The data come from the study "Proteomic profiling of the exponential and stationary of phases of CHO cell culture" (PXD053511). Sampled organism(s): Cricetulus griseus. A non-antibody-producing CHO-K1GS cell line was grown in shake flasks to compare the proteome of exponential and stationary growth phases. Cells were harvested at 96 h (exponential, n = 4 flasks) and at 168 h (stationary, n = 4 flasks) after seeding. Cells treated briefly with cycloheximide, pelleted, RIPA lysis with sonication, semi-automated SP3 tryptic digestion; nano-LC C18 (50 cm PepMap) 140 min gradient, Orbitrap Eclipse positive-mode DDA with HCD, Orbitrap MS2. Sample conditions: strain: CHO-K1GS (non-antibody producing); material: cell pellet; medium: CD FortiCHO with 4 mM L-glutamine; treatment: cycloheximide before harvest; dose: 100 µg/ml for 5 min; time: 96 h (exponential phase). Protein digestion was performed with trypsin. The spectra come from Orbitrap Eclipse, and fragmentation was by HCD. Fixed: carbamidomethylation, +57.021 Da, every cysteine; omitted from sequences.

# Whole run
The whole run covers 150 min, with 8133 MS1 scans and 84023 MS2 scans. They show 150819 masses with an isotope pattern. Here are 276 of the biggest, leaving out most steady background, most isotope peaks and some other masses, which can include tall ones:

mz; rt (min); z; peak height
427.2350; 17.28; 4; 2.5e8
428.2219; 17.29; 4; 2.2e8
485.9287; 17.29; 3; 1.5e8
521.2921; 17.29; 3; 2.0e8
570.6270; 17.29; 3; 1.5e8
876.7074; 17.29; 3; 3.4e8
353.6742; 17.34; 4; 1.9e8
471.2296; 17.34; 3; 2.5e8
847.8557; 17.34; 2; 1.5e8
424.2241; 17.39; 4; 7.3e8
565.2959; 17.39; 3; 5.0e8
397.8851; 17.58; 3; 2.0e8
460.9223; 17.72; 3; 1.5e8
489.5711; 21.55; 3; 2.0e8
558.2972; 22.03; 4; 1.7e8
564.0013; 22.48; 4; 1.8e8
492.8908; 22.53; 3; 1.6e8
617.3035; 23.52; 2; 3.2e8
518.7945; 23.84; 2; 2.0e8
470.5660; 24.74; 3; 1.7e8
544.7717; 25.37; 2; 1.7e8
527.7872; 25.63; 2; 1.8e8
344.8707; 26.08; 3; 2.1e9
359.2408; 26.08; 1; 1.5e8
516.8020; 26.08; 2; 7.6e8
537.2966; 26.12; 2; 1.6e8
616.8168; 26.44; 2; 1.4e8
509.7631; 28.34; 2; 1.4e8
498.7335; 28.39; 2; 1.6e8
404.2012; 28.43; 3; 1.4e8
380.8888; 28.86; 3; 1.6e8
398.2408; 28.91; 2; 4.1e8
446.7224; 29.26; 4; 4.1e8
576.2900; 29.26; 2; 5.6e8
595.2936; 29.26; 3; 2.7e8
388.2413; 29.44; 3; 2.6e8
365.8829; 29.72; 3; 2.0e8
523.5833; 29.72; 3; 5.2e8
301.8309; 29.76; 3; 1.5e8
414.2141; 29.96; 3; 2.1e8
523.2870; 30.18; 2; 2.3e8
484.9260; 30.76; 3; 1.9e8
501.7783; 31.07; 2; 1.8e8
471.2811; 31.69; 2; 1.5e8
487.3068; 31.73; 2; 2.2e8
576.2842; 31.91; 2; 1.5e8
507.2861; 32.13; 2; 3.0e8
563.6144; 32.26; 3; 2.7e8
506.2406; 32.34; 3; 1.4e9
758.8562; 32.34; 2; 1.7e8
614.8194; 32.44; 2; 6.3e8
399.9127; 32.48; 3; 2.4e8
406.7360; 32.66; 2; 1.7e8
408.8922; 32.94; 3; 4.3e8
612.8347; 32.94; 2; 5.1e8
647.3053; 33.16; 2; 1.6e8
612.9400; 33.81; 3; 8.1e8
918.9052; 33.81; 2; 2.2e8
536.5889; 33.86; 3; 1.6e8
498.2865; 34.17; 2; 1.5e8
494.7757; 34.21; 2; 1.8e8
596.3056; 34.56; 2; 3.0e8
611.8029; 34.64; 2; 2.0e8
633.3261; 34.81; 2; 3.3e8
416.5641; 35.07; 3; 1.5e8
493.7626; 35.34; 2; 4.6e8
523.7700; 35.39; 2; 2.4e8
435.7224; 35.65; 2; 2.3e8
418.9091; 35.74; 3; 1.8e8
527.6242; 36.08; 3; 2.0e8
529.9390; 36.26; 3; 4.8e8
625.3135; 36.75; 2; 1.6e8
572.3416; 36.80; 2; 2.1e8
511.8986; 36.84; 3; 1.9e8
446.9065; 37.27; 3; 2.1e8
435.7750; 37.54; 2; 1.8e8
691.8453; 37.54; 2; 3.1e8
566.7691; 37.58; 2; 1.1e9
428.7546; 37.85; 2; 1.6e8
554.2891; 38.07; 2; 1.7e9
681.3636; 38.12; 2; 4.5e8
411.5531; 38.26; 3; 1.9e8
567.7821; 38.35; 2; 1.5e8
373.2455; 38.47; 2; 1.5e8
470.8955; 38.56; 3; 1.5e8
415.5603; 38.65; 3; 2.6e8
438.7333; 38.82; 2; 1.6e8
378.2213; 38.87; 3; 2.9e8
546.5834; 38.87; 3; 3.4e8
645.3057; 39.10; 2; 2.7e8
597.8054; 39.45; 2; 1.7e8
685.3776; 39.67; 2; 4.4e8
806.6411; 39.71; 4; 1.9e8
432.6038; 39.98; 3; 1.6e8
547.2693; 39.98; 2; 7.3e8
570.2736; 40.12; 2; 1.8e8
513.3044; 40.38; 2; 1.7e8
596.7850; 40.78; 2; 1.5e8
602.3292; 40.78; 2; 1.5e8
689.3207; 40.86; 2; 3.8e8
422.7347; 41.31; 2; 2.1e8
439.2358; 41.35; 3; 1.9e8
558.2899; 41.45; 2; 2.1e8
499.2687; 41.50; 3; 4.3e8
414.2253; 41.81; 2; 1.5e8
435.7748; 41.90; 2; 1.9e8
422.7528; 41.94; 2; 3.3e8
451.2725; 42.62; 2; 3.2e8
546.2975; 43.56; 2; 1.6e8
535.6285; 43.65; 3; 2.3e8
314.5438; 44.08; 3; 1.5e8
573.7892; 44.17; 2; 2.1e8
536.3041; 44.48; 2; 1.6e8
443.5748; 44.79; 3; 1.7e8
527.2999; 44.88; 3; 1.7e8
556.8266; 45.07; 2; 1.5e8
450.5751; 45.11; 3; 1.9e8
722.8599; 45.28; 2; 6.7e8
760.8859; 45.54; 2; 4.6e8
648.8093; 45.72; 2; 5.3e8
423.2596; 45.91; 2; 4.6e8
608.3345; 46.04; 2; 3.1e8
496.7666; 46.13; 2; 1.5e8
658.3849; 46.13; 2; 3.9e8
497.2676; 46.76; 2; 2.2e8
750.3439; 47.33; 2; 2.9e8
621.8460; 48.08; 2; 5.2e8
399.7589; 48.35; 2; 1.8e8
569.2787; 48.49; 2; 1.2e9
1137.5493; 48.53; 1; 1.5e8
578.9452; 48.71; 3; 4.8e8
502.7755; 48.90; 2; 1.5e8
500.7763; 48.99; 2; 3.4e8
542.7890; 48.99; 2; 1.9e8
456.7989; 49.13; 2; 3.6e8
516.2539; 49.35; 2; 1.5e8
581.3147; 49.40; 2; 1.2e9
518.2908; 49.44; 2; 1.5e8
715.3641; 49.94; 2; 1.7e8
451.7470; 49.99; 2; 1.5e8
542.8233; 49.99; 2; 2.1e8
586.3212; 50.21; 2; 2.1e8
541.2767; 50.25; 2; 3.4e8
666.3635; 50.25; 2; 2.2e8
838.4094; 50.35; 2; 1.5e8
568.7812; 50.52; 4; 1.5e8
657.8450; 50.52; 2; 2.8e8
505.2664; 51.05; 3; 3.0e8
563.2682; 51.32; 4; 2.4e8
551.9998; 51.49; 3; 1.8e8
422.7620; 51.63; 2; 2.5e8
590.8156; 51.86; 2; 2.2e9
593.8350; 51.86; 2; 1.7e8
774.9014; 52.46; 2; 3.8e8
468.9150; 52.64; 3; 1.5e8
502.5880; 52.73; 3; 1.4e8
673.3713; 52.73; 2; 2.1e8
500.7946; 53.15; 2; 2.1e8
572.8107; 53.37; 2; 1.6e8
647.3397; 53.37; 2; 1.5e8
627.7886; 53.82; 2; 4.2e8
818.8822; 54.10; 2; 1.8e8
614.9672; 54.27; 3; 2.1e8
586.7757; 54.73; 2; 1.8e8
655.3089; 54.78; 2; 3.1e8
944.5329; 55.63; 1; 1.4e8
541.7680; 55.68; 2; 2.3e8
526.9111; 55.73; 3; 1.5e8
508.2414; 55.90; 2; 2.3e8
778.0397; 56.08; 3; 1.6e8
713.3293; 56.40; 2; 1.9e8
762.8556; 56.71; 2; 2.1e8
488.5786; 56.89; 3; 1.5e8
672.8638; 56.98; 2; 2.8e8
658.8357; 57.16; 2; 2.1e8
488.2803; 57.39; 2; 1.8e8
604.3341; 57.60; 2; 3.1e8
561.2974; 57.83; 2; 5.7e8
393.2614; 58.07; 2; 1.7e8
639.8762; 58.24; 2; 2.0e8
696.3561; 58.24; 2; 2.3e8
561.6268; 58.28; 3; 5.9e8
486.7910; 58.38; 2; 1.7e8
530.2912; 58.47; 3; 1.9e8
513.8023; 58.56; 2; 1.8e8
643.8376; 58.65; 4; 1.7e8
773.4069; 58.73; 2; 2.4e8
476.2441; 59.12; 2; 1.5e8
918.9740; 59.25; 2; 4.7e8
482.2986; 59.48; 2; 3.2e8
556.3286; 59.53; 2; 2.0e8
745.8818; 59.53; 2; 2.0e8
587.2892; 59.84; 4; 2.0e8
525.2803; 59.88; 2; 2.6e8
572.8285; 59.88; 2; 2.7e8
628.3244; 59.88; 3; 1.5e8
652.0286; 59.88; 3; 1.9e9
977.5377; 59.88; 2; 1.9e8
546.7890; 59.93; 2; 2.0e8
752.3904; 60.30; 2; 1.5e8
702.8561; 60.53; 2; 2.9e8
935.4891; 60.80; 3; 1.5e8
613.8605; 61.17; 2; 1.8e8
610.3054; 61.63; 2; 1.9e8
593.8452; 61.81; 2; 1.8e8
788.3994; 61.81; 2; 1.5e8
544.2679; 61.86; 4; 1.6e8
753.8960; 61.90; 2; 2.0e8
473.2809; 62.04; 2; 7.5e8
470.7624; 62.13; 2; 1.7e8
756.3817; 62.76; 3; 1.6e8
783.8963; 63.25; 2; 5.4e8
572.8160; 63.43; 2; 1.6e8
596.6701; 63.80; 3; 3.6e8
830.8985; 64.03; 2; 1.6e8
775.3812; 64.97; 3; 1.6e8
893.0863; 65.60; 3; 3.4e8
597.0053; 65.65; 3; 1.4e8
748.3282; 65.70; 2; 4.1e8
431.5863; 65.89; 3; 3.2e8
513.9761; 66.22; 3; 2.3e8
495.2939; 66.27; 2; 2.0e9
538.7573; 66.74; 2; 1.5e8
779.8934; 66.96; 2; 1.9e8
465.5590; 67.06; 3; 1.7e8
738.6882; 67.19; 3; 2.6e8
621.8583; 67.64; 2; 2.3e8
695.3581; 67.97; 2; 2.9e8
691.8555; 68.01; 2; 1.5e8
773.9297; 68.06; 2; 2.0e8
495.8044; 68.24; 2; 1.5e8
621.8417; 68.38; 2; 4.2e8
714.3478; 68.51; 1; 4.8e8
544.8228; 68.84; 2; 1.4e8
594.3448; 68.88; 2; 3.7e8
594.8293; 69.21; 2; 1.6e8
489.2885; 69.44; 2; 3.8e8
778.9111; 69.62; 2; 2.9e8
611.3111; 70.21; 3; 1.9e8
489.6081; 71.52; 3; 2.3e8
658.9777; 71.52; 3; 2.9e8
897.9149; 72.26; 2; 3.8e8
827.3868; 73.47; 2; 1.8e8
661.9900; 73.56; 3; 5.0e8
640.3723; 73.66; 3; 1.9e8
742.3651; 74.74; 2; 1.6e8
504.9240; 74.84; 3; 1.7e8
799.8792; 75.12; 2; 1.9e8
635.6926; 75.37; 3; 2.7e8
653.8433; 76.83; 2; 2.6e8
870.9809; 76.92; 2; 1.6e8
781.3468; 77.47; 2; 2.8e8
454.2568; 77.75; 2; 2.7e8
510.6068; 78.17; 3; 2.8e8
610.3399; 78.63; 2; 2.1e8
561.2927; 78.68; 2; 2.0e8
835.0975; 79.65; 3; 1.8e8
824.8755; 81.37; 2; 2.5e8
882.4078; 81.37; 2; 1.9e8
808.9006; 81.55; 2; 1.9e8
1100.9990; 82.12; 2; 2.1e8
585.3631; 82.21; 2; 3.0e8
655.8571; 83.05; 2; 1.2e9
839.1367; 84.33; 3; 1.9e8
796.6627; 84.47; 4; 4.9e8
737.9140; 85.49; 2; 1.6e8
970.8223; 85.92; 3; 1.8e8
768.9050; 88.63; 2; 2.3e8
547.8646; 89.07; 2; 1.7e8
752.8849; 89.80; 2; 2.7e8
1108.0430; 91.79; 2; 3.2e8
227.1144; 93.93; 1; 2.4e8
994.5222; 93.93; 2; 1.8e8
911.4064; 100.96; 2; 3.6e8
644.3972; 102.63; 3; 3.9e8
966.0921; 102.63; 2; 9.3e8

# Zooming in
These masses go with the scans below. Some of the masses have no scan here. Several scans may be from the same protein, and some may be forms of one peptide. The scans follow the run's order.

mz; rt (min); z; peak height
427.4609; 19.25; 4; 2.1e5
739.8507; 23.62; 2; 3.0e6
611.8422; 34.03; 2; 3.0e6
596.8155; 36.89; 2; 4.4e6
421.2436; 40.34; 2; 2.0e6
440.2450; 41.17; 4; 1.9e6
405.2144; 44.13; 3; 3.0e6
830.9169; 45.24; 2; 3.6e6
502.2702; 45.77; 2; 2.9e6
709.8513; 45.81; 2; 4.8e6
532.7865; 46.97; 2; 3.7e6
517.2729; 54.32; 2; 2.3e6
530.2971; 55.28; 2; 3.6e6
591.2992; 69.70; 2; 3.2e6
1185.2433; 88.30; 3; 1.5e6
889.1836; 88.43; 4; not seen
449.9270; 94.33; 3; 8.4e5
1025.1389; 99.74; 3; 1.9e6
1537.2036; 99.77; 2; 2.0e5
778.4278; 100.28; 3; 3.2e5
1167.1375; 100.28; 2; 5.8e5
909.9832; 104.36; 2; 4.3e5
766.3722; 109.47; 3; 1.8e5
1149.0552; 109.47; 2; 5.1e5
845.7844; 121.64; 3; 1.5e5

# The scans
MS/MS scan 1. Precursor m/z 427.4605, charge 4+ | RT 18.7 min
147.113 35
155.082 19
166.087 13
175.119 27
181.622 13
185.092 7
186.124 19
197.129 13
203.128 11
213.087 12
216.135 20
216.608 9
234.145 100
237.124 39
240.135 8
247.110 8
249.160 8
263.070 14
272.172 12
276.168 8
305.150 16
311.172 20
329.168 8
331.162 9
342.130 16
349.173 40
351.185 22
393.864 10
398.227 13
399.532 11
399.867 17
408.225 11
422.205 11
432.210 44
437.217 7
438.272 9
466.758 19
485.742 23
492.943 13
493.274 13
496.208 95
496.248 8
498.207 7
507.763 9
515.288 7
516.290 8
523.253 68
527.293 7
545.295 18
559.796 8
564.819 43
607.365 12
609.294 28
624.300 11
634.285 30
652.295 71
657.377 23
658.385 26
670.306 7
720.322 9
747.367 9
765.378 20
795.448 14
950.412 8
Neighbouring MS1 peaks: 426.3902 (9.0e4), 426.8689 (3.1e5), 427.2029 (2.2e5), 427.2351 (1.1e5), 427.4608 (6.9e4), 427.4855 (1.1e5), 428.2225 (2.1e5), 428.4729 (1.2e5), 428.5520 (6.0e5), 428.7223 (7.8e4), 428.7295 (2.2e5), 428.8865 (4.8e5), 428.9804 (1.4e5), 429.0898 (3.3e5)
Peaks accounted for:
- 147.11: y1
- 181.62: y3++
- 437.22: b8++
- 485.74: b9++
- 720.32: y6-NH3
Peptide matches:
#1 GGEHLLHEPMEDSKK (confidence 85%)
From: Utrophin (Utrn, A0A8C2MXZ2)

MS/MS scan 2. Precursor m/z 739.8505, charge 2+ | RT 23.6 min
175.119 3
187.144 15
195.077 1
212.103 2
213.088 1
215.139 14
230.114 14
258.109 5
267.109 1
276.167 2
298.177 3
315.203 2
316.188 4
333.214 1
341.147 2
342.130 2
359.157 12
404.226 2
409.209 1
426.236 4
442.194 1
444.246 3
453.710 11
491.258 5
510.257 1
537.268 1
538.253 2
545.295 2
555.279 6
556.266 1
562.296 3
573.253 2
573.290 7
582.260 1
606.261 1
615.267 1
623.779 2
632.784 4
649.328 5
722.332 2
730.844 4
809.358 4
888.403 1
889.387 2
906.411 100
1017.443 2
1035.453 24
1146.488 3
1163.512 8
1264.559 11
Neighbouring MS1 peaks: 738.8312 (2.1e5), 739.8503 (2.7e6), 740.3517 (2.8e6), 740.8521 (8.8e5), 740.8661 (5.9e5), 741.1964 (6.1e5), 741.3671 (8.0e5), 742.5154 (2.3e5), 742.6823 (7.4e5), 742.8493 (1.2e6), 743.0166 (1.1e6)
Peaks accounted for:
- 175.12: y1
- 276.17: y2
- 404.23: y3
- 491.26: y4
- 562.30: y5
- 649.33: y6
- 809.36: y7
- 906.41: y8
- 453.71: y8++
- 1035.45: y9
- 1163.51: y10
- 582.26: y10++
- 1264.56: y11
- 632.78: y11++
- 215.14: b2
- 316.19: b3
- 444.25: b4
- 573.29: b5
- 888.40: y8-H2O
- 889.39: y8-NH3
- 1017.44: y9-H2O
- 1146.49: y10-NH3
- 573.25: y10-H2O++
- 623.78: y11-H2O++
- 298.18: b3-H2O
- 426.24: b4-H2O
- 555.28: b5-H2O
- 556.27: b5-NH3
- 187.14: a2
- 545.30: a5
- 730.84: parent-H2O++
- 212.10: TQ-H2O internal
- 230.11: TQ internal
- 258.11: QE internal
- 341.15: TQE-H2O internal
- 359.16: TQE internal
Peptide matches:
#1 TLTQEPCSASQTR (confidence 99%)
From: Utrophin (Utrn, A0A8C2MXZ2)

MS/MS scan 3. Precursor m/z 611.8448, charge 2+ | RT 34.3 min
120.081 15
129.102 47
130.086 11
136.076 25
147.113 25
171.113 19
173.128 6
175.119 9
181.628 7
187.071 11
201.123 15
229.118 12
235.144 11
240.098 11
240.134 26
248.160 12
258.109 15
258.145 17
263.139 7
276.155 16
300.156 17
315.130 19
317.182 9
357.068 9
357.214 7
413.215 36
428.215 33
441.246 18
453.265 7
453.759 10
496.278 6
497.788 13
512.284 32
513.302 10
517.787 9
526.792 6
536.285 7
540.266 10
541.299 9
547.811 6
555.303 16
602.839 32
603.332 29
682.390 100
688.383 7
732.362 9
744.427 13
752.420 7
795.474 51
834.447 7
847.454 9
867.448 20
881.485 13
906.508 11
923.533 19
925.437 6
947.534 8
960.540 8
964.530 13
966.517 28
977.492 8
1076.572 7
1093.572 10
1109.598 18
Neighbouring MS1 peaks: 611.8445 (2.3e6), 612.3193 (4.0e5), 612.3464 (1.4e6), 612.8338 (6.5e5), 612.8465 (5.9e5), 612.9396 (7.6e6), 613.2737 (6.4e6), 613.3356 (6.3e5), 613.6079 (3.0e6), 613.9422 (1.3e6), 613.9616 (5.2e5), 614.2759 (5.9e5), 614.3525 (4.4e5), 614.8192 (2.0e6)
Peaks accounted for:
- 147.11: y1
- 276.16: y2
- 413.22: y3
- 512.28: y4
- 682.39: y6
- 795.47: y7
- 923.53: y8
- 526.79: y9++
- 1109.60: y10
- 555.30: y10++
- 171.11: b2
- 300.16: b3
- 428.22: b4
- 541.30: b5
- 947.53: b9
- 1076.57: b10
- 129.10: y1-H2O
- 130.09: y1-NH3
- 258.15: y2-H2O
- 906.51: y8-NH3
- 453.27: y8-H2O++
- 453.76: y8-NH3++
- 517.79: y9-H2O++
- 513.30: a5
- 602.84: parent-H2O++
- 603.33: parent-NH3++
- 187.07: GE internal
- 240.10: EQ-H2O internal
- 258.11: EQ internal
- 315.13: GEQ internal
Peptide matches:
#1 LGEQIAVVHEK (confidence 99%)
From: Utrophin (Utrn, A0A8C2MXZ2)

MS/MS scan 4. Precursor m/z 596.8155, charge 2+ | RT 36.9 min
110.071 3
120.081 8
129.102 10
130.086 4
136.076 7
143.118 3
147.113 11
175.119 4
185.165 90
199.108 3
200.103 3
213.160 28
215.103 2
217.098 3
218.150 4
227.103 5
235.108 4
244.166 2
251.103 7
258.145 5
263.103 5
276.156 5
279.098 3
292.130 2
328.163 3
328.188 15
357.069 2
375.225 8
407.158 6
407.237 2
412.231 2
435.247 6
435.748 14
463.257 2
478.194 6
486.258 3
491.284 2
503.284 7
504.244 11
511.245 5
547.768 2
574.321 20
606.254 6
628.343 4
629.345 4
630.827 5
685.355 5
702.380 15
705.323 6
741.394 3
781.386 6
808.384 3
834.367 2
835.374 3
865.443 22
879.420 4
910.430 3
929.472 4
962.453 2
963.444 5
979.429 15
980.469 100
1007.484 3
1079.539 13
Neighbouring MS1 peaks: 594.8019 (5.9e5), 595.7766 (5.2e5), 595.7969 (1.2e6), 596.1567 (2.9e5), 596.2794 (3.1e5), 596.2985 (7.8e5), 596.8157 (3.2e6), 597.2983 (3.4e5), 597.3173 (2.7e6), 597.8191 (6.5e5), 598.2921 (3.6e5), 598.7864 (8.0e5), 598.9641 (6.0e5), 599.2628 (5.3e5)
Peaks accounted for:
- 147.11: y1
- 276.16: y2
- 375.23: y3
- 503.28: y4
- 574.32: y5
- 702.38: y6
- 865.44: y7
- 980.47: y8
- 1079.54: y9
- 213.16: b2
- 328.19: b3
- 129.10: y1-H2O
- 130.09: y1-NH3
- 258.15: y2-H2O
- 486.26: y4-NH3
- 685.36: y6-NH3
- 962.45: y8-H2O
- 963.44: y8-NH3
- 185.17: a2
- 200.10: QA internal
- 215.10: VD internal
- 251.10: DY-CO internal
- 279.10: DY internal
- 292.13: YQ internal
- 328.16: QAQ internal
- 407.16: DYQ internal
- 478.19: DYQA internal
- 136.08: immonium Y
Peptide matches:
#1 LVDYQAQVEK (confidence 99%)
From: Utrophin (Utrn, A0A8C2MXZ2)

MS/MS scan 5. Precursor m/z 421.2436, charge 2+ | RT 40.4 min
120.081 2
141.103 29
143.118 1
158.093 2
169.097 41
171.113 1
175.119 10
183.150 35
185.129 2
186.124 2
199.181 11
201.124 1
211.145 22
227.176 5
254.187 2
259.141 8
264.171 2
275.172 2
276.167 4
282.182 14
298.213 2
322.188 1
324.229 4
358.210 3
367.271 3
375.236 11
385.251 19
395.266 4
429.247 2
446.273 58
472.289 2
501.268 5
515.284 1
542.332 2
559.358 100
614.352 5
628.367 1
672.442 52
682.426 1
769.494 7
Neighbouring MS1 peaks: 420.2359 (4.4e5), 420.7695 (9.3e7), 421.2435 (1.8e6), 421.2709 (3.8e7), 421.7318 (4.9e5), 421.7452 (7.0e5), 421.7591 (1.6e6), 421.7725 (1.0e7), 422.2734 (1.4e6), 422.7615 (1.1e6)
Peaks accounted for:
- 515.28: y5
- 628.37: y6
- 186.12: a2
Peptide matches:
#1 NVLPDVGK (confidence 90%)
From: Utrophin (Utrn, A0A8C2MXZ2)
Further peaks fit a co-eluting peptide: APIIAVTR [z=2] - b2 169.10, y1 175.12, y2 276.17, b3 282.18, y3 375.24, b4 395.27, y4 446.27, y5 559.36, y6 672.44, y7 769.49

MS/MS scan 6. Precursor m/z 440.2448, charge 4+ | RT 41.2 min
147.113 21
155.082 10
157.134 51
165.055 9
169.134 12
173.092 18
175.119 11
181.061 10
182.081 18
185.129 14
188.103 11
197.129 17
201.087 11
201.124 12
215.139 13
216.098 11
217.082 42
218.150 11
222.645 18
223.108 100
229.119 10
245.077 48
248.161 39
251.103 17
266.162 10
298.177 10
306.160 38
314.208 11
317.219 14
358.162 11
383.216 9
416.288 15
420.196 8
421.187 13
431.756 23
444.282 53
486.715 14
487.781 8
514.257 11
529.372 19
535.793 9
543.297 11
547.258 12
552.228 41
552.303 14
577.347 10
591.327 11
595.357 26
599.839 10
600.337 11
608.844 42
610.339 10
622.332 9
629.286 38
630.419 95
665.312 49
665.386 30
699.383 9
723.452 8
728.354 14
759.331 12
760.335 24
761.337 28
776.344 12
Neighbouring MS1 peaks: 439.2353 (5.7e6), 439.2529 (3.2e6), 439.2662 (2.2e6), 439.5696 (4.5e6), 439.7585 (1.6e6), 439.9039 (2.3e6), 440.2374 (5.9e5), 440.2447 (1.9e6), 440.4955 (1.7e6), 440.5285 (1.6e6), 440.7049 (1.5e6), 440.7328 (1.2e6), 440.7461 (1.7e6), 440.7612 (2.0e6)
Peaks accounted for:
- 147.11: y1
- 595.36: y5
- 723.45: y6
- 487.78: y8++
- 552.30: y9++
- 608.84: y10++
- 665.39: y11++
- 185.13: b2
- 266.16: y2-H2O
- 577.35: y5-H2O
- 543.30: y9-H2O++
- 599.84: y10-H2O++
- 600.34: y10-NH3++
- 157.13: a2
- 358.16: LDE internal
Peptide matches:
#1 ALDEILENHKPTLHK (confidence 99%)
From: Utrophin (Utrn, A0A8C2MXZ2)
Further peaks fit a co-eluting peptide: SYTLVVAK [z=2] - y2 218.15, b2 251.10, y3 317.22, y4 416.29, y5 529.37, y6 630.42

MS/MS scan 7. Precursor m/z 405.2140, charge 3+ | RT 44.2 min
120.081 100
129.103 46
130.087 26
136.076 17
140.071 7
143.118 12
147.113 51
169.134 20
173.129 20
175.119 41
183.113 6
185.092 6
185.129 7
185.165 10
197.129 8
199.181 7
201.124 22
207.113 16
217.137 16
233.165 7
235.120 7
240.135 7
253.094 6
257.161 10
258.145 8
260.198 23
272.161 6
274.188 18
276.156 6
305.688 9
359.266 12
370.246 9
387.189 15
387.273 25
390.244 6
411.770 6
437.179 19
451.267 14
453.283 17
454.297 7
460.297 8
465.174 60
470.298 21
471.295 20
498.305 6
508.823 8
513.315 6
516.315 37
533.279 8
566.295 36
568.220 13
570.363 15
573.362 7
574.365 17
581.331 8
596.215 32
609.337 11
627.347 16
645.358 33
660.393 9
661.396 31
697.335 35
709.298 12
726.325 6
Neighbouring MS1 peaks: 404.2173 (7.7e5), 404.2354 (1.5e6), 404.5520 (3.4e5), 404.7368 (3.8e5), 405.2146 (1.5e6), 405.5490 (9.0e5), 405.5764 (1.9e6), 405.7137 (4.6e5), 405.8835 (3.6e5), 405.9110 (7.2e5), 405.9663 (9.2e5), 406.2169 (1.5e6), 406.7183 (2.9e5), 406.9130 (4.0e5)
Peaks accounted for:
- 147.11: y1
- 260.20: y2
- 359.27: y3
- 129.10: y1-H2O
- 130.09: y1-NH3
- 470.30: y4-NH3
- 465.17: b4-H2O
- 596.22: b5-H2O
- 709.30: b6-H2O
Peptide matches:
#1 ETDHMLQVLK (confidence 90%)
From: Utrophin (Utrn, A0A8C2MXZ2)
Further peaks fit a co-eluting peptide: KQITVEELVR [z=3] - y1 175.12, b2 257.16, y2 274.19, b3 370.25, y3 387.27, b4 471.30, y4 516.32, b5 570.36, y5 645.36

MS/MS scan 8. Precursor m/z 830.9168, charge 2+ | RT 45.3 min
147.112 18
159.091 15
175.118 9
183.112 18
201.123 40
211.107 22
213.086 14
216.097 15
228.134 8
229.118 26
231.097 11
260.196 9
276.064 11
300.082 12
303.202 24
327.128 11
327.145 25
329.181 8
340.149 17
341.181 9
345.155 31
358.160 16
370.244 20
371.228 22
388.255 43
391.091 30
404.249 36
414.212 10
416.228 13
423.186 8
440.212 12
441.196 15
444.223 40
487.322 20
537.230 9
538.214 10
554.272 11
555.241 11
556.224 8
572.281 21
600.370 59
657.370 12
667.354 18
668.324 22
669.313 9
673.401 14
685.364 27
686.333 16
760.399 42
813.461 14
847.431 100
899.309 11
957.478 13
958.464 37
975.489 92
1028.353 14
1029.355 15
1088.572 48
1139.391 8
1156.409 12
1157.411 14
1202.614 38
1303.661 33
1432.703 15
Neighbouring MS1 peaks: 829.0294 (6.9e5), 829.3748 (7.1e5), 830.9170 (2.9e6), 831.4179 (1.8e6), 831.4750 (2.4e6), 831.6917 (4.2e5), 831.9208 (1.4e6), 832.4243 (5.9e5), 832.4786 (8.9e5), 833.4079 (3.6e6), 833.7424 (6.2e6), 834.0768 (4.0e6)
Peaks accounted for:
- 147.11: y1
- 303.20: y3
- 404.25: y4
- 600.37: y6
- 760.40: y7
- 847.43: y8
- 975.49: y9
- 1088.57: y10
- 1202.61: y11
- 1303.66: y12
- 1432.70: y13
- 229.12: b2
- 358.16: b3
- 686.33: b6
- 957.48: y9-H2O
- 958.46: y9-NH3
- 211.11: b2-H2O
- 340.15: b3-H2O
- 441.20: b4-H2O
- 555.24: b5-H2O
- 556.22: b5-NH3
- 668.32: b6-H2O
- 669.31: b6-NH3
- 201.12: a2
- 213.09: ET-H2O internal
- 216.10: TN internal
- 228.13: NL internal
- 231.10: ET internal
- 329.18: TNL internal
Peptide matches:
#1 EVETNLQSCPVTGVK (confidence 99%)
From: Utrophin (Utrn, A0A8C2MXZ2)

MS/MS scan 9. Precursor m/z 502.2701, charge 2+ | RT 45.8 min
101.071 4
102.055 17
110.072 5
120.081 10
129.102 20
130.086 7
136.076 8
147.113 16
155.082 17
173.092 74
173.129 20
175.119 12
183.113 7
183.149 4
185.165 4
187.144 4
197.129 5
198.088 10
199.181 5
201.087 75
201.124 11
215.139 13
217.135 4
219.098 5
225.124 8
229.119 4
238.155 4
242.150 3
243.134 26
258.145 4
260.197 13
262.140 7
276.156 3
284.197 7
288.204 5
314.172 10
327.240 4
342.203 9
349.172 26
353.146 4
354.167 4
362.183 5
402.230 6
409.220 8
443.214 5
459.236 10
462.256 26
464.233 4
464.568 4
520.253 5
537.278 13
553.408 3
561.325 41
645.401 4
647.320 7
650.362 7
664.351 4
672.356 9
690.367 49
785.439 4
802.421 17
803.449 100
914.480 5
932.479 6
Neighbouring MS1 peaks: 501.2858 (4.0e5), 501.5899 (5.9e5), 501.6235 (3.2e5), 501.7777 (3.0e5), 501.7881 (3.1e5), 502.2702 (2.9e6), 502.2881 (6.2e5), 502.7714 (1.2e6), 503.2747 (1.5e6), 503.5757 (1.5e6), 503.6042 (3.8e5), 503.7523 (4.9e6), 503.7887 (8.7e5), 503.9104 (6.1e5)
Peaks accounted for:
- 147.11: y1
- 262.14: y2
- 349.17: y3
- 462.26: y4
- 561.33: y5
- 690.37: y6
- 803.45: y7
- 402.23: y7++
- 201.09: b2
- 314.17: b3
- 443.21: b4
- 129.10: y1-H2O
- 130.09: y1-NH3
- 672.36: y6-H2O
- 785.44: y7-H2O
- 914.48: y8-H2O
- 173.09: a2
- 173.13: LS-CO internal
- 183.11: LS-H2O internal
- 201.12: LS internal
- 215.14: EL-CO internal
- 225.12: EL-H2O internal
- 229.12: EV internal
- 243.13: EL internal
- 342.20: LEV internal
- 102.06: immonium E
Peptide matches:
#1 AELEVLSDK (confidence 99%)
From: Utrophin (Utrn, A0A8C2MXZ2)

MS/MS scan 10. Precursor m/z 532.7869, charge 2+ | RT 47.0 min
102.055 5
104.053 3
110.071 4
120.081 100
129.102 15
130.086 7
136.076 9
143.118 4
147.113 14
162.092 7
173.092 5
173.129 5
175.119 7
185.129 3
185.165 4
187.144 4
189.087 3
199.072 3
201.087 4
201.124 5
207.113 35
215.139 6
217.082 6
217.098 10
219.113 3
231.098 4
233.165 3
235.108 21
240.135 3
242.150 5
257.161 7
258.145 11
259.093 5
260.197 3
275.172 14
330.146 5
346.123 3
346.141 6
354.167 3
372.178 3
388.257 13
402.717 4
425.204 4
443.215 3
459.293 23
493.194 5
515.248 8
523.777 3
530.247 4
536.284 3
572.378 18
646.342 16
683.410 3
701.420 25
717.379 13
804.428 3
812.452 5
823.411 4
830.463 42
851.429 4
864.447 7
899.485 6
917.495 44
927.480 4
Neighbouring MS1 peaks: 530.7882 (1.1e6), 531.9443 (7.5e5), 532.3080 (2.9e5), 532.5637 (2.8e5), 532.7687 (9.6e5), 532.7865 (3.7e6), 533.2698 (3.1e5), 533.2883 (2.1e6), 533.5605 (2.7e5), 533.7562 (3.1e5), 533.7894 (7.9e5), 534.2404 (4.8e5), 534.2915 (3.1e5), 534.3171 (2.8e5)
Peaks accounted for:
- 147.11: y1
- 275.17: y2
- 388.26: y3
- 459.29: y4
- 572.38: y5
- 701.42: y6
- 830.46: y7
- 917.50: y8
- 235.11: b2
- 493.19: b4
- 129.10: y1-H2O
- 130.09: y1-NH3
- 257.16: y2-H2O
- 258.15: y2-NH3
- 683.41: y6-H2O
- 812.45: y7-H2O
- 899.49: y8-H2O
- 217.10: b2-H2O
- 346.14: b3-H2O
- 207.11: a2
- 523.78: parent-H2O++
- 185.13: IA internal
- 189.09: SE-CO internal
- 199.07: SE-H2O internal
- 217.08: SE internal
- 231.10: EE-CO internal
- 242.15: LQ internal
- 259.09: EE internal
- 346.12: SEE internal
- 354.17: EEI-H2O internal
- 372.18: EEI internal
- 443.22: EEIA internal
- 102.06: immonium E
- 120.08: immonium F
Peptide matches:
#1 FSEEIALQK (confidence 99%)
From: Utrophin (Utrn, A0A8C2MXZ2)

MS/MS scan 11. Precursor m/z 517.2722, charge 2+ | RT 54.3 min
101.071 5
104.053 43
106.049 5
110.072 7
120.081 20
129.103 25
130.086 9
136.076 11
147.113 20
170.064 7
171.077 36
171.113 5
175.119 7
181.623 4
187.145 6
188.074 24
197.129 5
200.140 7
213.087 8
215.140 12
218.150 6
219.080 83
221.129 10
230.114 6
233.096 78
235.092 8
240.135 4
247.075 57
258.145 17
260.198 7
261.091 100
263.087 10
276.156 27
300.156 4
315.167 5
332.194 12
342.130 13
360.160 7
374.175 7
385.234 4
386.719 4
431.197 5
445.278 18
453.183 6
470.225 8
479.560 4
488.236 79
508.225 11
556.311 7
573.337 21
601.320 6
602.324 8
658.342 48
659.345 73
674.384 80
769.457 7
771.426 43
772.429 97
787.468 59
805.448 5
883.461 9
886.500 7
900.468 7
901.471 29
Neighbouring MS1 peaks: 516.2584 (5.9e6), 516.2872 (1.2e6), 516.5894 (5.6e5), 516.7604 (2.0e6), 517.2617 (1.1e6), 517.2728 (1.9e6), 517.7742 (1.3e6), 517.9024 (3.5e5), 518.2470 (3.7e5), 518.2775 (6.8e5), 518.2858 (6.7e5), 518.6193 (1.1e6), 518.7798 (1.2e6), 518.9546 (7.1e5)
Peaks accounted for:
- 147.11: y1
- 218.15: y2
- 332.19: y3
- 445.28: y4
- 573.34: y5
- 674.38: y6
- 787.47: y7
- 247.08: b2
- 360.16: b3
- 129.10: y1-H2O
- 130.09: y1-NH3
- 200.14: y2-H2O
- 315.17: y3-NH3
- 556.31: y5-NH3
- 769.46: y7-H2O
- 385.23: y7-H2O++
- 219.08: a2
- 101.07: immonium Q
- 104.05: immonium M
Peptide matches:
#1 DMLTQLNAK (confidence 99%)
From: Utrophin (Utrn, A0A8C2MXZ2)

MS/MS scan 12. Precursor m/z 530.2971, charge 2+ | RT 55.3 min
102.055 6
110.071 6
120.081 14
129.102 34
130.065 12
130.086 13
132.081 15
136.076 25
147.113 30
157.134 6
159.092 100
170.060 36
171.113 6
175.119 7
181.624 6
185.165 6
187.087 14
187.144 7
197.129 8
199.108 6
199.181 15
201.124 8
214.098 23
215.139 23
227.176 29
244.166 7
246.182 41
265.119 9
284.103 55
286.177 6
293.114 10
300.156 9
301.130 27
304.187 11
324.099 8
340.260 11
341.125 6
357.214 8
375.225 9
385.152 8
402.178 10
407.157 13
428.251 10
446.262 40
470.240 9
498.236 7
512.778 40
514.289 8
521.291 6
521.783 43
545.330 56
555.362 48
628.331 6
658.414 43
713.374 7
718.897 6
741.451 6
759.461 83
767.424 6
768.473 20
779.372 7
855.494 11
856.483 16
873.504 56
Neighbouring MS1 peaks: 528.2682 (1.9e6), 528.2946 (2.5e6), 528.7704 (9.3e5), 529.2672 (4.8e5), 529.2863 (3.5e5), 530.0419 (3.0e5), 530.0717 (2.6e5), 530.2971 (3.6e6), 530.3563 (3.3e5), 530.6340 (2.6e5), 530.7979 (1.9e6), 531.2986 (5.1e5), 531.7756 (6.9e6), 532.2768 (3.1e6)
Peaks accounted for:
- 147.11: y1
- 246.18: y2
- 375.23: y3
- 446.26: y4
- 545.33: y5
- 658.41: y6
- 759.46: y7
- 873.50: y8
- 301.13: b2
- 402.18: b3
- 129.10: y1-H2O
- 130.09: y1-NH3
- 357.21: y3-H2O
- 428.25: y4-H2O
- 741.45: y7-H2O
- 855.49: y8-H2O
- 856.48: y8-NH3
- 284.10: b2-NH3
- 385.15: b3-NH3
- 498.24: b4-NH3
- 521.29: parent-H2O++
- 521.78: parent-NH3++
- 171.11: VA internal
- 187.14: TL-CO internal
- 197.13: TL-H2O internal
- 215.14: TL internal
- 300.16: VAE internal
- 102.06: immonium E
- 159.09: immonium W
Peptide matches:
#1 WNTLVAEVK (confidence 99%)
From: Utrophin (Utrn, A0A8C2MXZ2)

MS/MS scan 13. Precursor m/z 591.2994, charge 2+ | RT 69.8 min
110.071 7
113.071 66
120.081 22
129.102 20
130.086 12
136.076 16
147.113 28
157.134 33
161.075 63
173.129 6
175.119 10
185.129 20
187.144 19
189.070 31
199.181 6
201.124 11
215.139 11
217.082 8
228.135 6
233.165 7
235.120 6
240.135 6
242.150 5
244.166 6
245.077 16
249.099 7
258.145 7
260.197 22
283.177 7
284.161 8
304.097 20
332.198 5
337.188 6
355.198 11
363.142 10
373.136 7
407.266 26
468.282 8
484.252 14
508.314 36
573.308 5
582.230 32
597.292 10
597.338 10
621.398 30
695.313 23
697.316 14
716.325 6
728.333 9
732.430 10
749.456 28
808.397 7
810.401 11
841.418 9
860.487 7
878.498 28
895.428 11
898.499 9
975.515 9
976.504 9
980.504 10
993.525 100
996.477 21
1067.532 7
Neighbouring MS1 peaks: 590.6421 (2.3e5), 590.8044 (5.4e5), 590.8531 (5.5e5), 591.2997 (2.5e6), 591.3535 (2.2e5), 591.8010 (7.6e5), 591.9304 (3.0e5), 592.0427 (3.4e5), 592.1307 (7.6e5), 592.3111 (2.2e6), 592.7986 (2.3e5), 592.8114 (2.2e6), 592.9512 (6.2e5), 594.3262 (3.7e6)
Peaks accounted for:
- 147.11: y1
- 260.20: y2
- 407.27: y3
- 508.31: y4
- 621.40: y5
- 749.46: y6
- 878.50: y7
- 993.53: y8
- 189.07: b2
- 304.10: b3
- 129.10: y1-H2O
- 130.09: y1-NH3
- 732.43: y6-NH3
- 860.49: y7-H2O
- 975.52: y8-H2O
- 976.50: y8-NH3
- 161.08: a2
- 187.14: LT-CO internal
- 215.14: LT internal
- 217.08: DE-CO internal
- 242.15: QL internal
- 245.08: DE internal
- 373.14: DEQ internal
- 120.08: immonium F
Peptide matches:
#1 GMDEQLTFLK (confidence 99%)
From: Utrophin (Utrn, A0A8C2MXZ2)

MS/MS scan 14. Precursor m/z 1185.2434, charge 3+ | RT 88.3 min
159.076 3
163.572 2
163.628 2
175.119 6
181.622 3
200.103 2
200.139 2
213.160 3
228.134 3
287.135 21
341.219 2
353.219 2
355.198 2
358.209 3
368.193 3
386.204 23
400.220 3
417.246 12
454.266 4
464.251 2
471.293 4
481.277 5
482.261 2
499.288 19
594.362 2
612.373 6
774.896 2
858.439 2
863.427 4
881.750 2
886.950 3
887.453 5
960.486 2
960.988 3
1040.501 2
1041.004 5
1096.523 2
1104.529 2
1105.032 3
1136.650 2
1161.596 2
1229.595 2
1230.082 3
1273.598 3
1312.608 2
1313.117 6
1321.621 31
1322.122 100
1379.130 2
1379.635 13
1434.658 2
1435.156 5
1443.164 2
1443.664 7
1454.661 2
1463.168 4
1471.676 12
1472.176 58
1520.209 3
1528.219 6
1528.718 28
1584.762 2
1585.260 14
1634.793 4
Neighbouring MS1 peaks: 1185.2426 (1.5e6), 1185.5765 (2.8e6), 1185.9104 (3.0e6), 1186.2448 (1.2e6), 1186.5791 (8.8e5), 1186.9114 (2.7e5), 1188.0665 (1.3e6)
Peaks accounted for:
- 175.12: y1
- 417.25: y3
- 863.43: y7
- 1161.60: y10
- 858.44: y16++
- 886.95: y17++
- 960.49: y18++
- 1040.50: y19++
- 1104.53: y20++
- 1321.62: y24++
- 1379.13: y25++
- 1443.16: y26++
- 1471.68: y27++
- 1528.22: y28++
- 1584.76: y29++
- 159.08: b2
- 287.14: b3
- 386.20: b4
- 499.29: b5
- 612.37: b6
- 400.22: y3-NH3
- 1312.61: y24-H2O++
- 1313.12: y24-NH3++
- 1434.66: y26-NH3++
- 1463.17: y27-NH3++
- 368.19: b4-H2O
- 481.28: b5-H2O
- 482.26: b5-NH3
- 594.36: b6-H2O
- 358.21: a4
- 471.29: a5
- 341.22: QVL internal
- 887.45: y17++ M+1
- 960.99: y18++ M+1
- 1041.00: y19++ M+1
- 1105.03: y20++ M+1
- 1435.16: y26-NH3++ M+1
Peptide matches:
#1 SAQVLIGQDPSSYQCFGPAGTVEAARPFSDLER (confidence 99%)
From: Utrophin (Utrn, A0A8C2MXZ2)

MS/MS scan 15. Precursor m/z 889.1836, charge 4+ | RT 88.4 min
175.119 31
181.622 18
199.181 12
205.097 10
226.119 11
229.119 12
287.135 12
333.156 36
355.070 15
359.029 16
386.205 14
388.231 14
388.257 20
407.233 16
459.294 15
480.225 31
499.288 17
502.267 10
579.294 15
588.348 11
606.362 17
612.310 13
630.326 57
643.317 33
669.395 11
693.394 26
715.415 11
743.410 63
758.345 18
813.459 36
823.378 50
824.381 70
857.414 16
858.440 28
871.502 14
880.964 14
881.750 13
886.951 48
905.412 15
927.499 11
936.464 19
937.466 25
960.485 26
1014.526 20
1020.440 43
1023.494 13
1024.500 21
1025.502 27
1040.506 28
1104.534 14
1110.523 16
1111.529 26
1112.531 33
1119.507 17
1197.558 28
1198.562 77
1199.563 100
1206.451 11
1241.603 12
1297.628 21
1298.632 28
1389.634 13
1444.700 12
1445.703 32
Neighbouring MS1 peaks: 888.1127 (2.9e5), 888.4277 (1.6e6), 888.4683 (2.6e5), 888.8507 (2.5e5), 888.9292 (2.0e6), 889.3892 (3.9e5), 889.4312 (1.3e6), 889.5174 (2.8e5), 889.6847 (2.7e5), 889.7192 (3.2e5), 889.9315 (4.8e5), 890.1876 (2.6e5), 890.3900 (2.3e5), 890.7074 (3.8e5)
Same neutral mass as scan 14, at another charge and at about the same time. Shared peaks include that scan's b4, b5, y1, y16++, y17++, y18++, y19++ and y20++.
Peaks accounted for:
- 175.12: y1
- 858.44: y16++
- 886.95: y17++
- 960.49: y18++
- 1040.51: y19++
- 1104.53: y20++
- 287.14: b3
- 386.21: b4
- 499.29: b5
- 669.40: b7
Peptide matches:
#1 SAQVLIGQDPSSYQCFGPAGTVEAARPFSDLER (confidence 90%)
From: Utrophin (Utrn, A0A8C2MXZ2)
Further peaks fit a co-eluting peptide: GFQFVSSSLPDICYR [z=2] - b2 205.10, b3 333.16, b4 480.23, b5 579.29, y6 823.38, y7 936.46, y8 1023.49, y9 1110.52, y10 1197.56

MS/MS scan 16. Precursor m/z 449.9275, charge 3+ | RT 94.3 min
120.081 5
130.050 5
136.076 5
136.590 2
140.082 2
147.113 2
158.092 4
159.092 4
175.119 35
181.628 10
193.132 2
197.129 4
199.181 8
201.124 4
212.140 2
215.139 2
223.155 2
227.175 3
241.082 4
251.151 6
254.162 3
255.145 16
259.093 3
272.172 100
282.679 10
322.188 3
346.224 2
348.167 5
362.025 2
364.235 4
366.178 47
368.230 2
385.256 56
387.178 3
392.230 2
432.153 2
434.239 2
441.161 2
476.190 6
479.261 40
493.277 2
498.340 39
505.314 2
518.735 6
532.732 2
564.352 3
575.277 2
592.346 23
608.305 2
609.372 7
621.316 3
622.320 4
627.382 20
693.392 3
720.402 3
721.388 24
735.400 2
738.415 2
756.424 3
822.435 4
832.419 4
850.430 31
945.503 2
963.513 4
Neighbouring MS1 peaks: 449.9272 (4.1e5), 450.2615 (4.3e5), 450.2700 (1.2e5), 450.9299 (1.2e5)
Peaks accounted for:
- 175.12: y1
- 272.17: y2
- 136.59: y2++
- 385.26: y3
- 193.13: y3++
- 498.34: y4
- 627.38: y5
- 756.42: y6
- 366.18: b3
- 479.26: b4
- 592.35: b5
- 721.39: b6
- 850.43: b7
- 963.51: b8
- 158.09: y1-NH3
- 254.16: y2-H2O
- 255.15: y2-NH3
- 368.23: y3-NH3
- 609.37: y5-H2O
- 738.42: y6-H2O
- 348.17: b3-H2O
- 832.42: b7-H2O
- 945.50: b8-H2O
- 201.12: a2
- 564.35: a5
- 693.39: a6
- 822.44: a7
- 199.18: LL-CO internal
- 223.16: LH-CO internal
- 227.18: LL internal
- 241.08: EE-H2O internal
- 251.15: LH internal
- 259.09: EE internal
- 364.24: LHL internal
- 493.28: HLLE internal
Peptide matches:
#1 DLHLLEEIIPR (confidence 99%)
From: Utrophin (Utrn, A0A8C2MXZ2)

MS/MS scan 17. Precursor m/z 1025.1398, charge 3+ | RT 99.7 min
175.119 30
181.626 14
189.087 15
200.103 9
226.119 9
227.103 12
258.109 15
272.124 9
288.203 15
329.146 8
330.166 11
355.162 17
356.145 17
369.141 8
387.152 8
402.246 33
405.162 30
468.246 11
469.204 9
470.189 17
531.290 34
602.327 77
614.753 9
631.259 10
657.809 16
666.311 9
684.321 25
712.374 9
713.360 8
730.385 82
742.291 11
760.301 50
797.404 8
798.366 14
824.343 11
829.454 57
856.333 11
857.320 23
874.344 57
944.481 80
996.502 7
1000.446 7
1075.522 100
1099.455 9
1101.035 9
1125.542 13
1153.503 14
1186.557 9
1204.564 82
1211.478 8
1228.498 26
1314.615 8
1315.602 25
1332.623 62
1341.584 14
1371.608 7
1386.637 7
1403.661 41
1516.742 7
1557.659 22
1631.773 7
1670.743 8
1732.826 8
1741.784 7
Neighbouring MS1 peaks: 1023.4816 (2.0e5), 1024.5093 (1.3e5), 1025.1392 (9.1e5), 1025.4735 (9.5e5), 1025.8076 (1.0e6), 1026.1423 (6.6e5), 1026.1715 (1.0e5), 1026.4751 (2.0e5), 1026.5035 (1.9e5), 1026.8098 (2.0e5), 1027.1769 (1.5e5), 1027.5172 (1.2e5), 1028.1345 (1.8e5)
Peaks accounted for:
- 175.12: y1
- 288.20: y2
- 402.25: y3
- 531.29: y4
- 602.33: y5
- 730.39: y6
- 829.45: y7
- 944.48: y8
- 1075.52: y9
- 1204.56: y10
- 1332.62: y11
- 1403.66: y12
- 1516.74: y13
- 1631.77: y14
- 1732.83: y15
- 189.09: b2
- 405.16: b4
- 631.26: b6
- 760.30: b7
- 874.34: b8
- 1099.46: b10
- 1228.50: b11
- 1341.58: b12
- 1557.66: b14
- 1670.74: b15
- 1741.78: b16
- 712.37: y6-H2O
- 713.36: y6-NH3
- 1186.56: y10-H2O
- 1314.62: y11-H2O
- 1315.60: y11-NH3
- 657.81: y11-H2O++
- 1386.64: y12-NH3
- 272.12: b3-H2O
- 387.15: b4-H2O
- 742.29: b7-H2O
- 856.33: b8-H2O
- 857.32: b8-NH3
- 1211.48: b11-NH3
- 200.10: AQ internal
- 226.12: PQ internal
- 227.10: PE internal
- 258.11: QE internal
- 329.15: AQE internal
- 330.17: LTD internal
- 355.16: PQE internal
- 356.15: PEE internal
- 468.25: PQEL internal
- 469.20: ENPQ internal
- 470.19: PEEN internal
- 684.32: PQELTD internal
Peptide matches:
#1 STTDPEENPQELTDLAQEMDVQAENLR (confidence 99%)
From: Utrophin (Utrn, A0A8C2MXZ2)

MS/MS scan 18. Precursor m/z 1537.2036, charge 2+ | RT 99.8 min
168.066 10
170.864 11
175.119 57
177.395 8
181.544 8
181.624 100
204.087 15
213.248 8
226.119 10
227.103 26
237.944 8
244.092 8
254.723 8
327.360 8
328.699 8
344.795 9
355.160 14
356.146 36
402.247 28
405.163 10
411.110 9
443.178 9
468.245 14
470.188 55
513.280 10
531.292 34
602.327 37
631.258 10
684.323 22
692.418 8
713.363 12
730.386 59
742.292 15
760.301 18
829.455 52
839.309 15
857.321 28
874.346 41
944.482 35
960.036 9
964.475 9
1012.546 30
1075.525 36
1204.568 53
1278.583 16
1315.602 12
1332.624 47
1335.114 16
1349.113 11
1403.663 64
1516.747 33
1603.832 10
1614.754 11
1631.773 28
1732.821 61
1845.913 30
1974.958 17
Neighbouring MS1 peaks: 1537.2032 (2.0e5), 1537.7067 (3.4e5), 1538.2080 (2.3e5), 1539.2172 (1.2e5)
The same neutral mass as scan 17, at another charge and at about the same time. Recurring here: that scan's y8, y9, y10, y11, y12, y13, y14 and y15.
Peaks accounted for:
- 175.12: y1
- 402.25: y3
- 531.29: y4
- 602.33: y5
- 730.39: y6
- 829.46: y7
- 944.48: y8
- 1075.53: y9
- 1204.57: y10
- 1332.62: y11
- 1403.66: y12
- 1516.75: y13
- 1631.77: y14
- 1732.82: y15
- 1845.91: y16
- 1974.96: y17
- 1335.11: y23++
- 405.16: b4
- 631.26: b6
- 760.30: b7
- 874.35: b8
- 513.28: y4-H2O
- 713.36: y6-NH3
- 1315.60: y11-NH3
- 1614.75: y14-NH3
- 742.29: b7-H2O
- 857.32: b8-NH3
- 226.12: PQ internal
- 227.10: PE internal
- 244.09: EN internal
- 355.16: PQE internal
- 356.15: PEE internal
- 443.18: TDPE internal
- 468.25: PQEL internal
- 470.19: PEEN internal
- 684.32: PQELTD internal
Peptide matches:
#1 STTDPEENPQELTDLAQEMDVQAENLR (confidence 99%)
From: Utrophin (Utrn, A0A8C2MXZ2)

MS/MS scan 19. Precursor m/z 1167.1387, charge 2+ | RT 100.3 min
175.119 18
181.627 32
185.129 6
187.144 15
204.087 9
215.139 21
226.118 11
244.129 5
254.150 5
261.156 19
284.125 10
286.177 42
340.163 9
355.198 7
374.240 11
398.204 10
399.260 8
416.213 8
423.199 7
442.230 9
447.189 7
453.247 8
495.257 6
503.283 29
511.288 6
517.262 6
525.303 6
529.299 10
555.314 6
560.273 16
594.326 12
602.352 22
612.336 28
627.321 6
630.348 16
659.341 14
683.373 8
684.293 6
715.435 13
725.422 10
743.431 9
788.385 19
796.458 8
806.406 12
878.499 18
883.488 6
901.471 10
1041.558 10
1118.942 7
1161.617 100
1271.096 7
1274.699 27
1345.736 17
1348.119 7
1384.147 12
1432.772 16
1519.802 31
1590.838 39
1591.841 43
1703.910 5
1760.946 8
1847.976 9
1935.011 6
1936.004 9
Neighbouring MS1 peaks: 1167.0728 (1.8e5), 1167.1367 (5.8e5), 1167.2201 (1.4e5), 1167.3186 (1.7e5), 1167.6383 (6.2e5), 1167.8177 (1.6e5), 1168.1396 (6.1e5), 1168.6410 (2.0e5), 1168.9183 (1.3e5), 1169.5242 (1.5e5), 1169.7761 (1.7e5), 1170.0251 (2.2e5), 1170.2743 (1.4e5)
Peaks accounted for:
- 261.16: y2
- 374.24: y3
- 503.28: y4
- 602.35: y5
- 715.44: y6
- 878.50: y7
- 1161.62: y10
- 1274.70: y11
- 1345.74: y12
- 1432.77: y13
- 1519.80: y14
- 1590.84: y15
- 1703.91: y16
- 1760.95: y17
- 1847.98: y18
- 1935.01: y19
- 215.14: b2
- 286.18: b3
- 399.26: b4
- 630.35: b7
- 743.43: b8
- 244.13: y2-NH3
- 555.31: b6-H2O
- 612.34: b7-H2O
- 725.42: b8-H2O
- 796.46: b9-H2O
- 883.49: b10-H2O
- 1041.56: b12-H2O
- 187.14: a2
- 185.13: IA internal
- 284.13: PAD internal
- 447.19: PADY internal
- 560.27: PADYL internal
- 659.34: PADYLV internal
- 1591.84: y15 M+1
- 1936.00: y19 M+1
Peptide matches:
#1 TIALSSGIASSALPADYLVEINK (confidence 99%)
From: Utrophin (Utrn, A0A8C2MXZ2)

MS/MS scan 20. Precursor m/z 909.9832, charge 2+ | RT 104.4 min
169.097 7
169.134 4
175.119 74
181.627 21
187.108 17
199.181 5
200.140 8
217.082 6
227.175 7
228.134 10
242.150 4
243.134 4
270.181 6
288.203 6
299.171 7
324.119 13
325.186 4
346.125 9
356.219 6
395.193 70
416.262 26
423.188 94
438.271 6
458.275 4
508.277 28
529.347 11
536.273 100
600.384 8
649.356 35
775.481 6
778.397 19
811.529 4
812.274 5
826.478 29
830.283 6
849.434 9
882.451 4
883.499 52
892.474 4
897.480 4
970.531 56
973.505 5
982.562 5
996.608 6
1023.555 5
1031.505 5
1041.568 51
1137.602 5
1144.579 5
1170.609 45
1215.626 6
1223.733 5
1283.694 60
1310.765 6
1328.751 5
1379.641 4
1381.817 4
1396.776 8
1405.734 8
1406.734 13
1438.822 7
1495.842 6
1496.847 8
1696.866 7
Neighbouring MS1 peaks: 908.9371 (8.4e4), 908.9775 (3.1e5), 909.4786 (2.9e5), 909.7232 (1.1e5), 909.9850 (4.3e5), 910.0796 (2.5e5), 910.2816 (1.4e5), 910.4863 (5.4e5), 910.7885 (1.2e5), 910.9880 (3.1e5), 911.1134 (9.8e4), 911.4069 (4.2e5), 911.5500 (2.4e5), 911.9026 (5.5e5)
Peaks accounted for:
- 175.12: y1
- 288.20: y2
- 416.26: y3
- 529.35: y4
- 600.38: y5
- 826.48: y7
- 883.50: y8
- 970.53: y9
- 1041.57: y10
- 1170.61: y11
- 1283.69: y12
- 1396.78: y13
- 1495.84: y14
- 324.12: b3
- 423.19: b4
- 536.27: b5
- 649.36: b6
- 778.40: b7
- 849.43: b8
- 1023.56: y10-H2O
- 395.19: a4
- 508.28: a5
- 199.18: IL-CO internal
- 227.18: IL internal
- 242.15: IQ internal
- 243.13: LE internal
- 356.22: ILE internal
- 1496.85: y14 M+1
Peptide matches:
#1 [-17.0265]-QPDVILEASGPEAIQIR (confidence 99%)
From: Utrophin (Utrn, A0A8C2MXZ2)

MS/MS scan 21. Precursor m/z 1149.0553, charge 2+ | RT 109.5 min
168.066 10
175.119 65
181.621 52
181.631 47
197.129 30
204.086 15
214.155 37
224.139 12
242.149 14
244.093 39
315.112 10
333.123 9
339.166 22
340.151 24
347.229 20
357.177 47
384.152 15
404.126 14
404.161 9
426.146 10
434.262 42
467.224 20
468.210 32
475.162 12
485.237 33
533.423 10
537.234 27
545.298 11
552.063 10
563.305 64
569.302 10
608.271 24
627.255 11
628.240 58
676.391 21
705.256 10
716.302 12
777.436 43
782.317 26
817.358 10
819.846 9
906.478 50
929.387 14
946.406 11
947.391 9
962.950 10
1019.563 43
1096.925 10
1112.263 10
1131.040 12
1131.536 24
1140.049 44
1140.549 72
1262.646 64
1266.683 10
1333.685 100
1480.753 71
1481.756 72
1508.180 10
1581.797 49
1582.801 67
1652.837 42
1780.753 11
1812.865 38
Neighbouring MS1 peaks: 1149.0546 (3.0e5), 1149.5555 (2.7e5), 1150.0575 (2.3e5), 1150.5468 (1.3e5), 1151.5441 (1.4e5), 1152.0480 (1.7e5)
Peaks accounted for:
- 347.23: y3
- 434.26: y4
- 563.31: y5
- 676.39: y6
- 777.44: y7
- 906.48: y8
- 1019.56: y9
- 1262.65: y11
- 1333.69: y12
- 1480.75: y13
- 1581.80: y14
- 1652.84: y15
- 1812.87: y16
- 242.15: b2
- 357.18: b3
- 485.24: b4
- 716.30: b6
- 817.36: b7
- 545.30: y5-H2O
- 224.14: b2-H2O
- 339.17: b3-H2O
- 340.15: b3-NH3
- 467.22: b4-H2O
- 468.21: b4-NH3
- 627.26: b5-H2O
- 628.24: b5-NH3
- 946.41: b8-H2O
- 947.39: b8-NH3
- 214.16: a2
- 1140.05: parent-H2O++
- 1140.55: parent-NH3++
- 244.09: DQ internal
- 315.11: CAT-H2O internal
- 333.12: CAT internal
- 404.13: DQC internal
- 475.16: DQCA internal
- 1481.76: y13 M+1
- 1582.80: y14 M+1
Peptide matches:
#1 QLDQCATFANEIETIESSLK (confidence 99%)
From: Utrophin (Utrn, A0A8C2MXZ2)

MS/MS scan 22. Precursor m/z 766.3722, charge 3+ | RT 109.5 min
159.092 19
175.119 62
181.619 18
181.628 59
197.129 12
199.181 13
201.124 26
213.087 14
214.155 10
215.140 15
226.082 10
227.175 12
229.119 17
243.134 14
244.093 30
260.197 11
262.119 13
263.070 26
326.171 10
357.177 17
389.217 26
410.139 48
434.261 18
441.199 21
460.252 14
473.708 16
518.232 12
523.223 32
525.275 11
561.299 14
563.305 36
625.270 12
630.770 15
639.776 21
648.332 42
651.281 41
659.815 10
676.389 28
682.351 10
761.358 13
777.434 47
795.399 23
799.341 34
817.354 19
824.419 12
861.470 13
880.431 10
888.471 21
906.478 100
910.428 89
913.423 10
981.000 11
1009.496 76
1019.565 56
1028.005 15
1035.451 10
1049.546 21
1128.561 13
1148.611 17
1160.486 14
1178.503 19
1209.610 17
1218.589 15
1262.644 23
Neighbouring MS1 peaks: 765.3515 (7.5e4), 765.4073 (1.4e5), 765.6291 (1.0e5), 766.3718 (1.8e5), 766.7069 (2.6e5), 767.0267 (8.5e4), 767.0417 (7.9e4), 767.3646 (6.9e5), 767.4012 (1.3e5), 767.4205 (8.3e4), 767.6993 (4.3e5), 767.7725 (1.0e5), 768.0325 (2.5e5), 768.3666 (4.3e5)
Same neutral mass as scan 21, at another charge and at about the same time. Recurring here: scan 21's b7, y4, y5, y6, y7, y8, y9 and y11.
Peaks accounted for:
- 260.20: y2
- 434.26: y4
- 563.31: y5
- 676.39: y6
- 777.43: y7
- 389.22: y7++
- 906.48: y8
- 1019.57: y9
- 1148.61: y10
- 1262.64: y11
- 357.18: b3
- 817.35: b7
- 1035.45: b9
- 888.47: y8-H2O
- 799.34: b7-H2O
- 214.16: a2
Peptide matches:
#1 QLDQCATFANEIETIESSLK (confidence 98%)
From: Utrophin (Utrn, A0A8C2MXZ2)
Further peaks fit a co-eluting peptide: DM[+15.9949]FLQPDLDSLVDFSTANQK [z=3] - b2 263.07, b3 410.14, y4 460.25, b4 523.22, y5 561.30, y6 648.33, b5 651.28, y7 795.40, y8 910.43, y9 1009.50, b10 1178.50, y11 1209.61

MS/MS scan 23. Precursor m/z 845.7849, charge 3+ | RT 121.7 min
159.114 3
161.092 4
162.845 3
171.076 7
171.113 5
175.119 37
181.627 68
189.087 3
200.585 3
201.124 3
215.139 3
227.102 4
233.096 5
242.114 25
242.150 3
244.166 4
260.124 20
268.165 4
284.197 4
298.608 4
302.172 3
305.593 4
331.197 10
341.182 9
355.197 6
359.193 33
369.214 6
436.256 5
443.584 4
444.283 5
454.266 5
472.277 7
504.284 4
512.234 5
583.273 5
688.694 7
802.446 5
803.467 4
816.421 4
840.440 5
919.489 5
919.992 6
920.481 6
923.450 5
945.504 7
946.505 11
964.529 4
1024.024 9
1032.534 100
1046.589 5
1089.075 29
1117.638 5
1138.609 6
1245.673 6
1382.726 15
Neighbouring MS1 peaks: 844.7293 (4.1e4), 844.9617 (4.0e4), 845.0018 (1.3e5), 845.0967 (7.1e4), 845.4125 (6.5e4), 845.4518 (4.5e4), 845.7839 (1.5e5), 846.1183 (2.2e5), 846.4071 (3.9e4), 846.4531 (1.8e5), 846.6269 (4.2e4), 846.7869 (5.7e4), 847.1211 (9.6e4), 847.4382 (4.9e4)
Peaks accounted for:
- 175.12: y1
- 803.47: y7
- 1245.67: y11
- 1382.73: y12
- 919.49: y17++
- 1032.53: y19++
- 1089.08: y20++
- 1138.61: y21++
- 189.09: b2
- 260.12: b3
- 359.19: b4
- 472.28: b5
- 1024.02: y19-NH3++
- 171.08: b2-H2O
- 242.11: b3-H2O
- 341.18: b4-H2O
- 454.27: b5-H2O
- 161.09: a2
- 331.20: a4
- 444.28: a5
- 171.11: AV internal
- 201.12: SL internal
- 227.10: PE internal
- 284.20: AVL internal
- 512.23: PEGID internal
- 583.27: PEGIDA internal
- 919.99: y17++ M+1
Peptide matches:
#1 STAVLPEGIDAVHEALESLESVLR (confidence 90%)
From: Utrophin (Utrn, A0A8C2MXZ2)

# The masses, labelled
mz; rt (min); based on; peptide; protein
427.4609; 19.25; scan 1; GGEHLLHEPMEDSKK; Utrn
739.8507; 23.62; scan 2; TLTQEPCSASQTR; Utrn
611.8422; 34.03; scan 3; LGEQIAVVHEK; Utrn
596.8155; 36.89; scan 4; LVDYQAQVEK; Utrn
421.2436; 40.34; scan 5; NVLPDVGK; Utrn
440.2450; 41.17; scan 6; ALDEILENHKPTLHK; Utrn
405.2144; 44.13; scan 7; ETDHMLQVLK; Utrn
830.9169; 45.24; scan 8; EVETNLQSCPVTGVK; Utrn
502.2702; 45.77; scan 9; AELEVLSDK; Utrn
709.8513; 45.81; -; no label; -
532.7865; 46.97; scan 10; FSEEIALQK; Utrn
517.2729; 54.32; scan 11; DMLTQLNAK; Utrn
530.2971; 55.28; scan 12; WNTLVAEVK; Utrn
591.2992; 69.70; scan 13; GMDEQLTFLK; Utrn
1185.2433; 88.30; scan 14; SAQVLIGQDPSSYQCFGPAGTVEAARPFSDLER; Utrn
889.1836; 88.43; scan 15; SAQVLIGQDPSSYQCFGPAGTVEAARPFSDLER; Utrn
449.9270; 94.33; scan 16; DLHLLEEIIPR; Utrn
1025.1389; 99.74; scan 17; STTDPEENPQELTDLAQEMDVQAENLR; Utrn
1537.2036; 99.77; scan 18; STTDPEENPQELTDLAQEMDVQAENLR; Utrn
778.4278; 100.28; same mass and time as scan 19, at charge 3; TIALSSGIASSALPADYLVEINK; Utrn
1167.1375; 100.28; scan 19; TIALSSGIASSALPADYLVEINK; Utrn
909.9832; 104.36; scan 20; [-17.0265]-QPDVILEASGPEAIQIR; Utrn
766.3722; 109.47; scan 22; QLDQCATFANEIETIESSLK; Utrn
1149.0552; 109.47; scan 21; QLDQCATFANEIETIESSLK; Utrn
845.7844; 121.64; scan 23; STAVLPEGIDAVHEALESLESVLR; Utrn

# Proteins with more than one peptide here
- Scans 1, 2, 3, 4, 5, 6, 7, 8, 9, 10, 11, 12, 13, 14, 15, 16, 17, 18, 19, 20, 21, 22 and 23: 20 peptides of Utrophin (Utrn, A0A8C2MXZ2). These scans cover residues 952-966, 977-984, 1007-1017, 1055-1074, 1078-1092, 1099-1117, 1258-1281, 1341-1350, 1513-1522, 1746-1778, 1816-1830, 1857-1879, 1921-1957, 2066-2074, 2112-2138, 2143-2151 and 2185-2197 of its 3430 residues.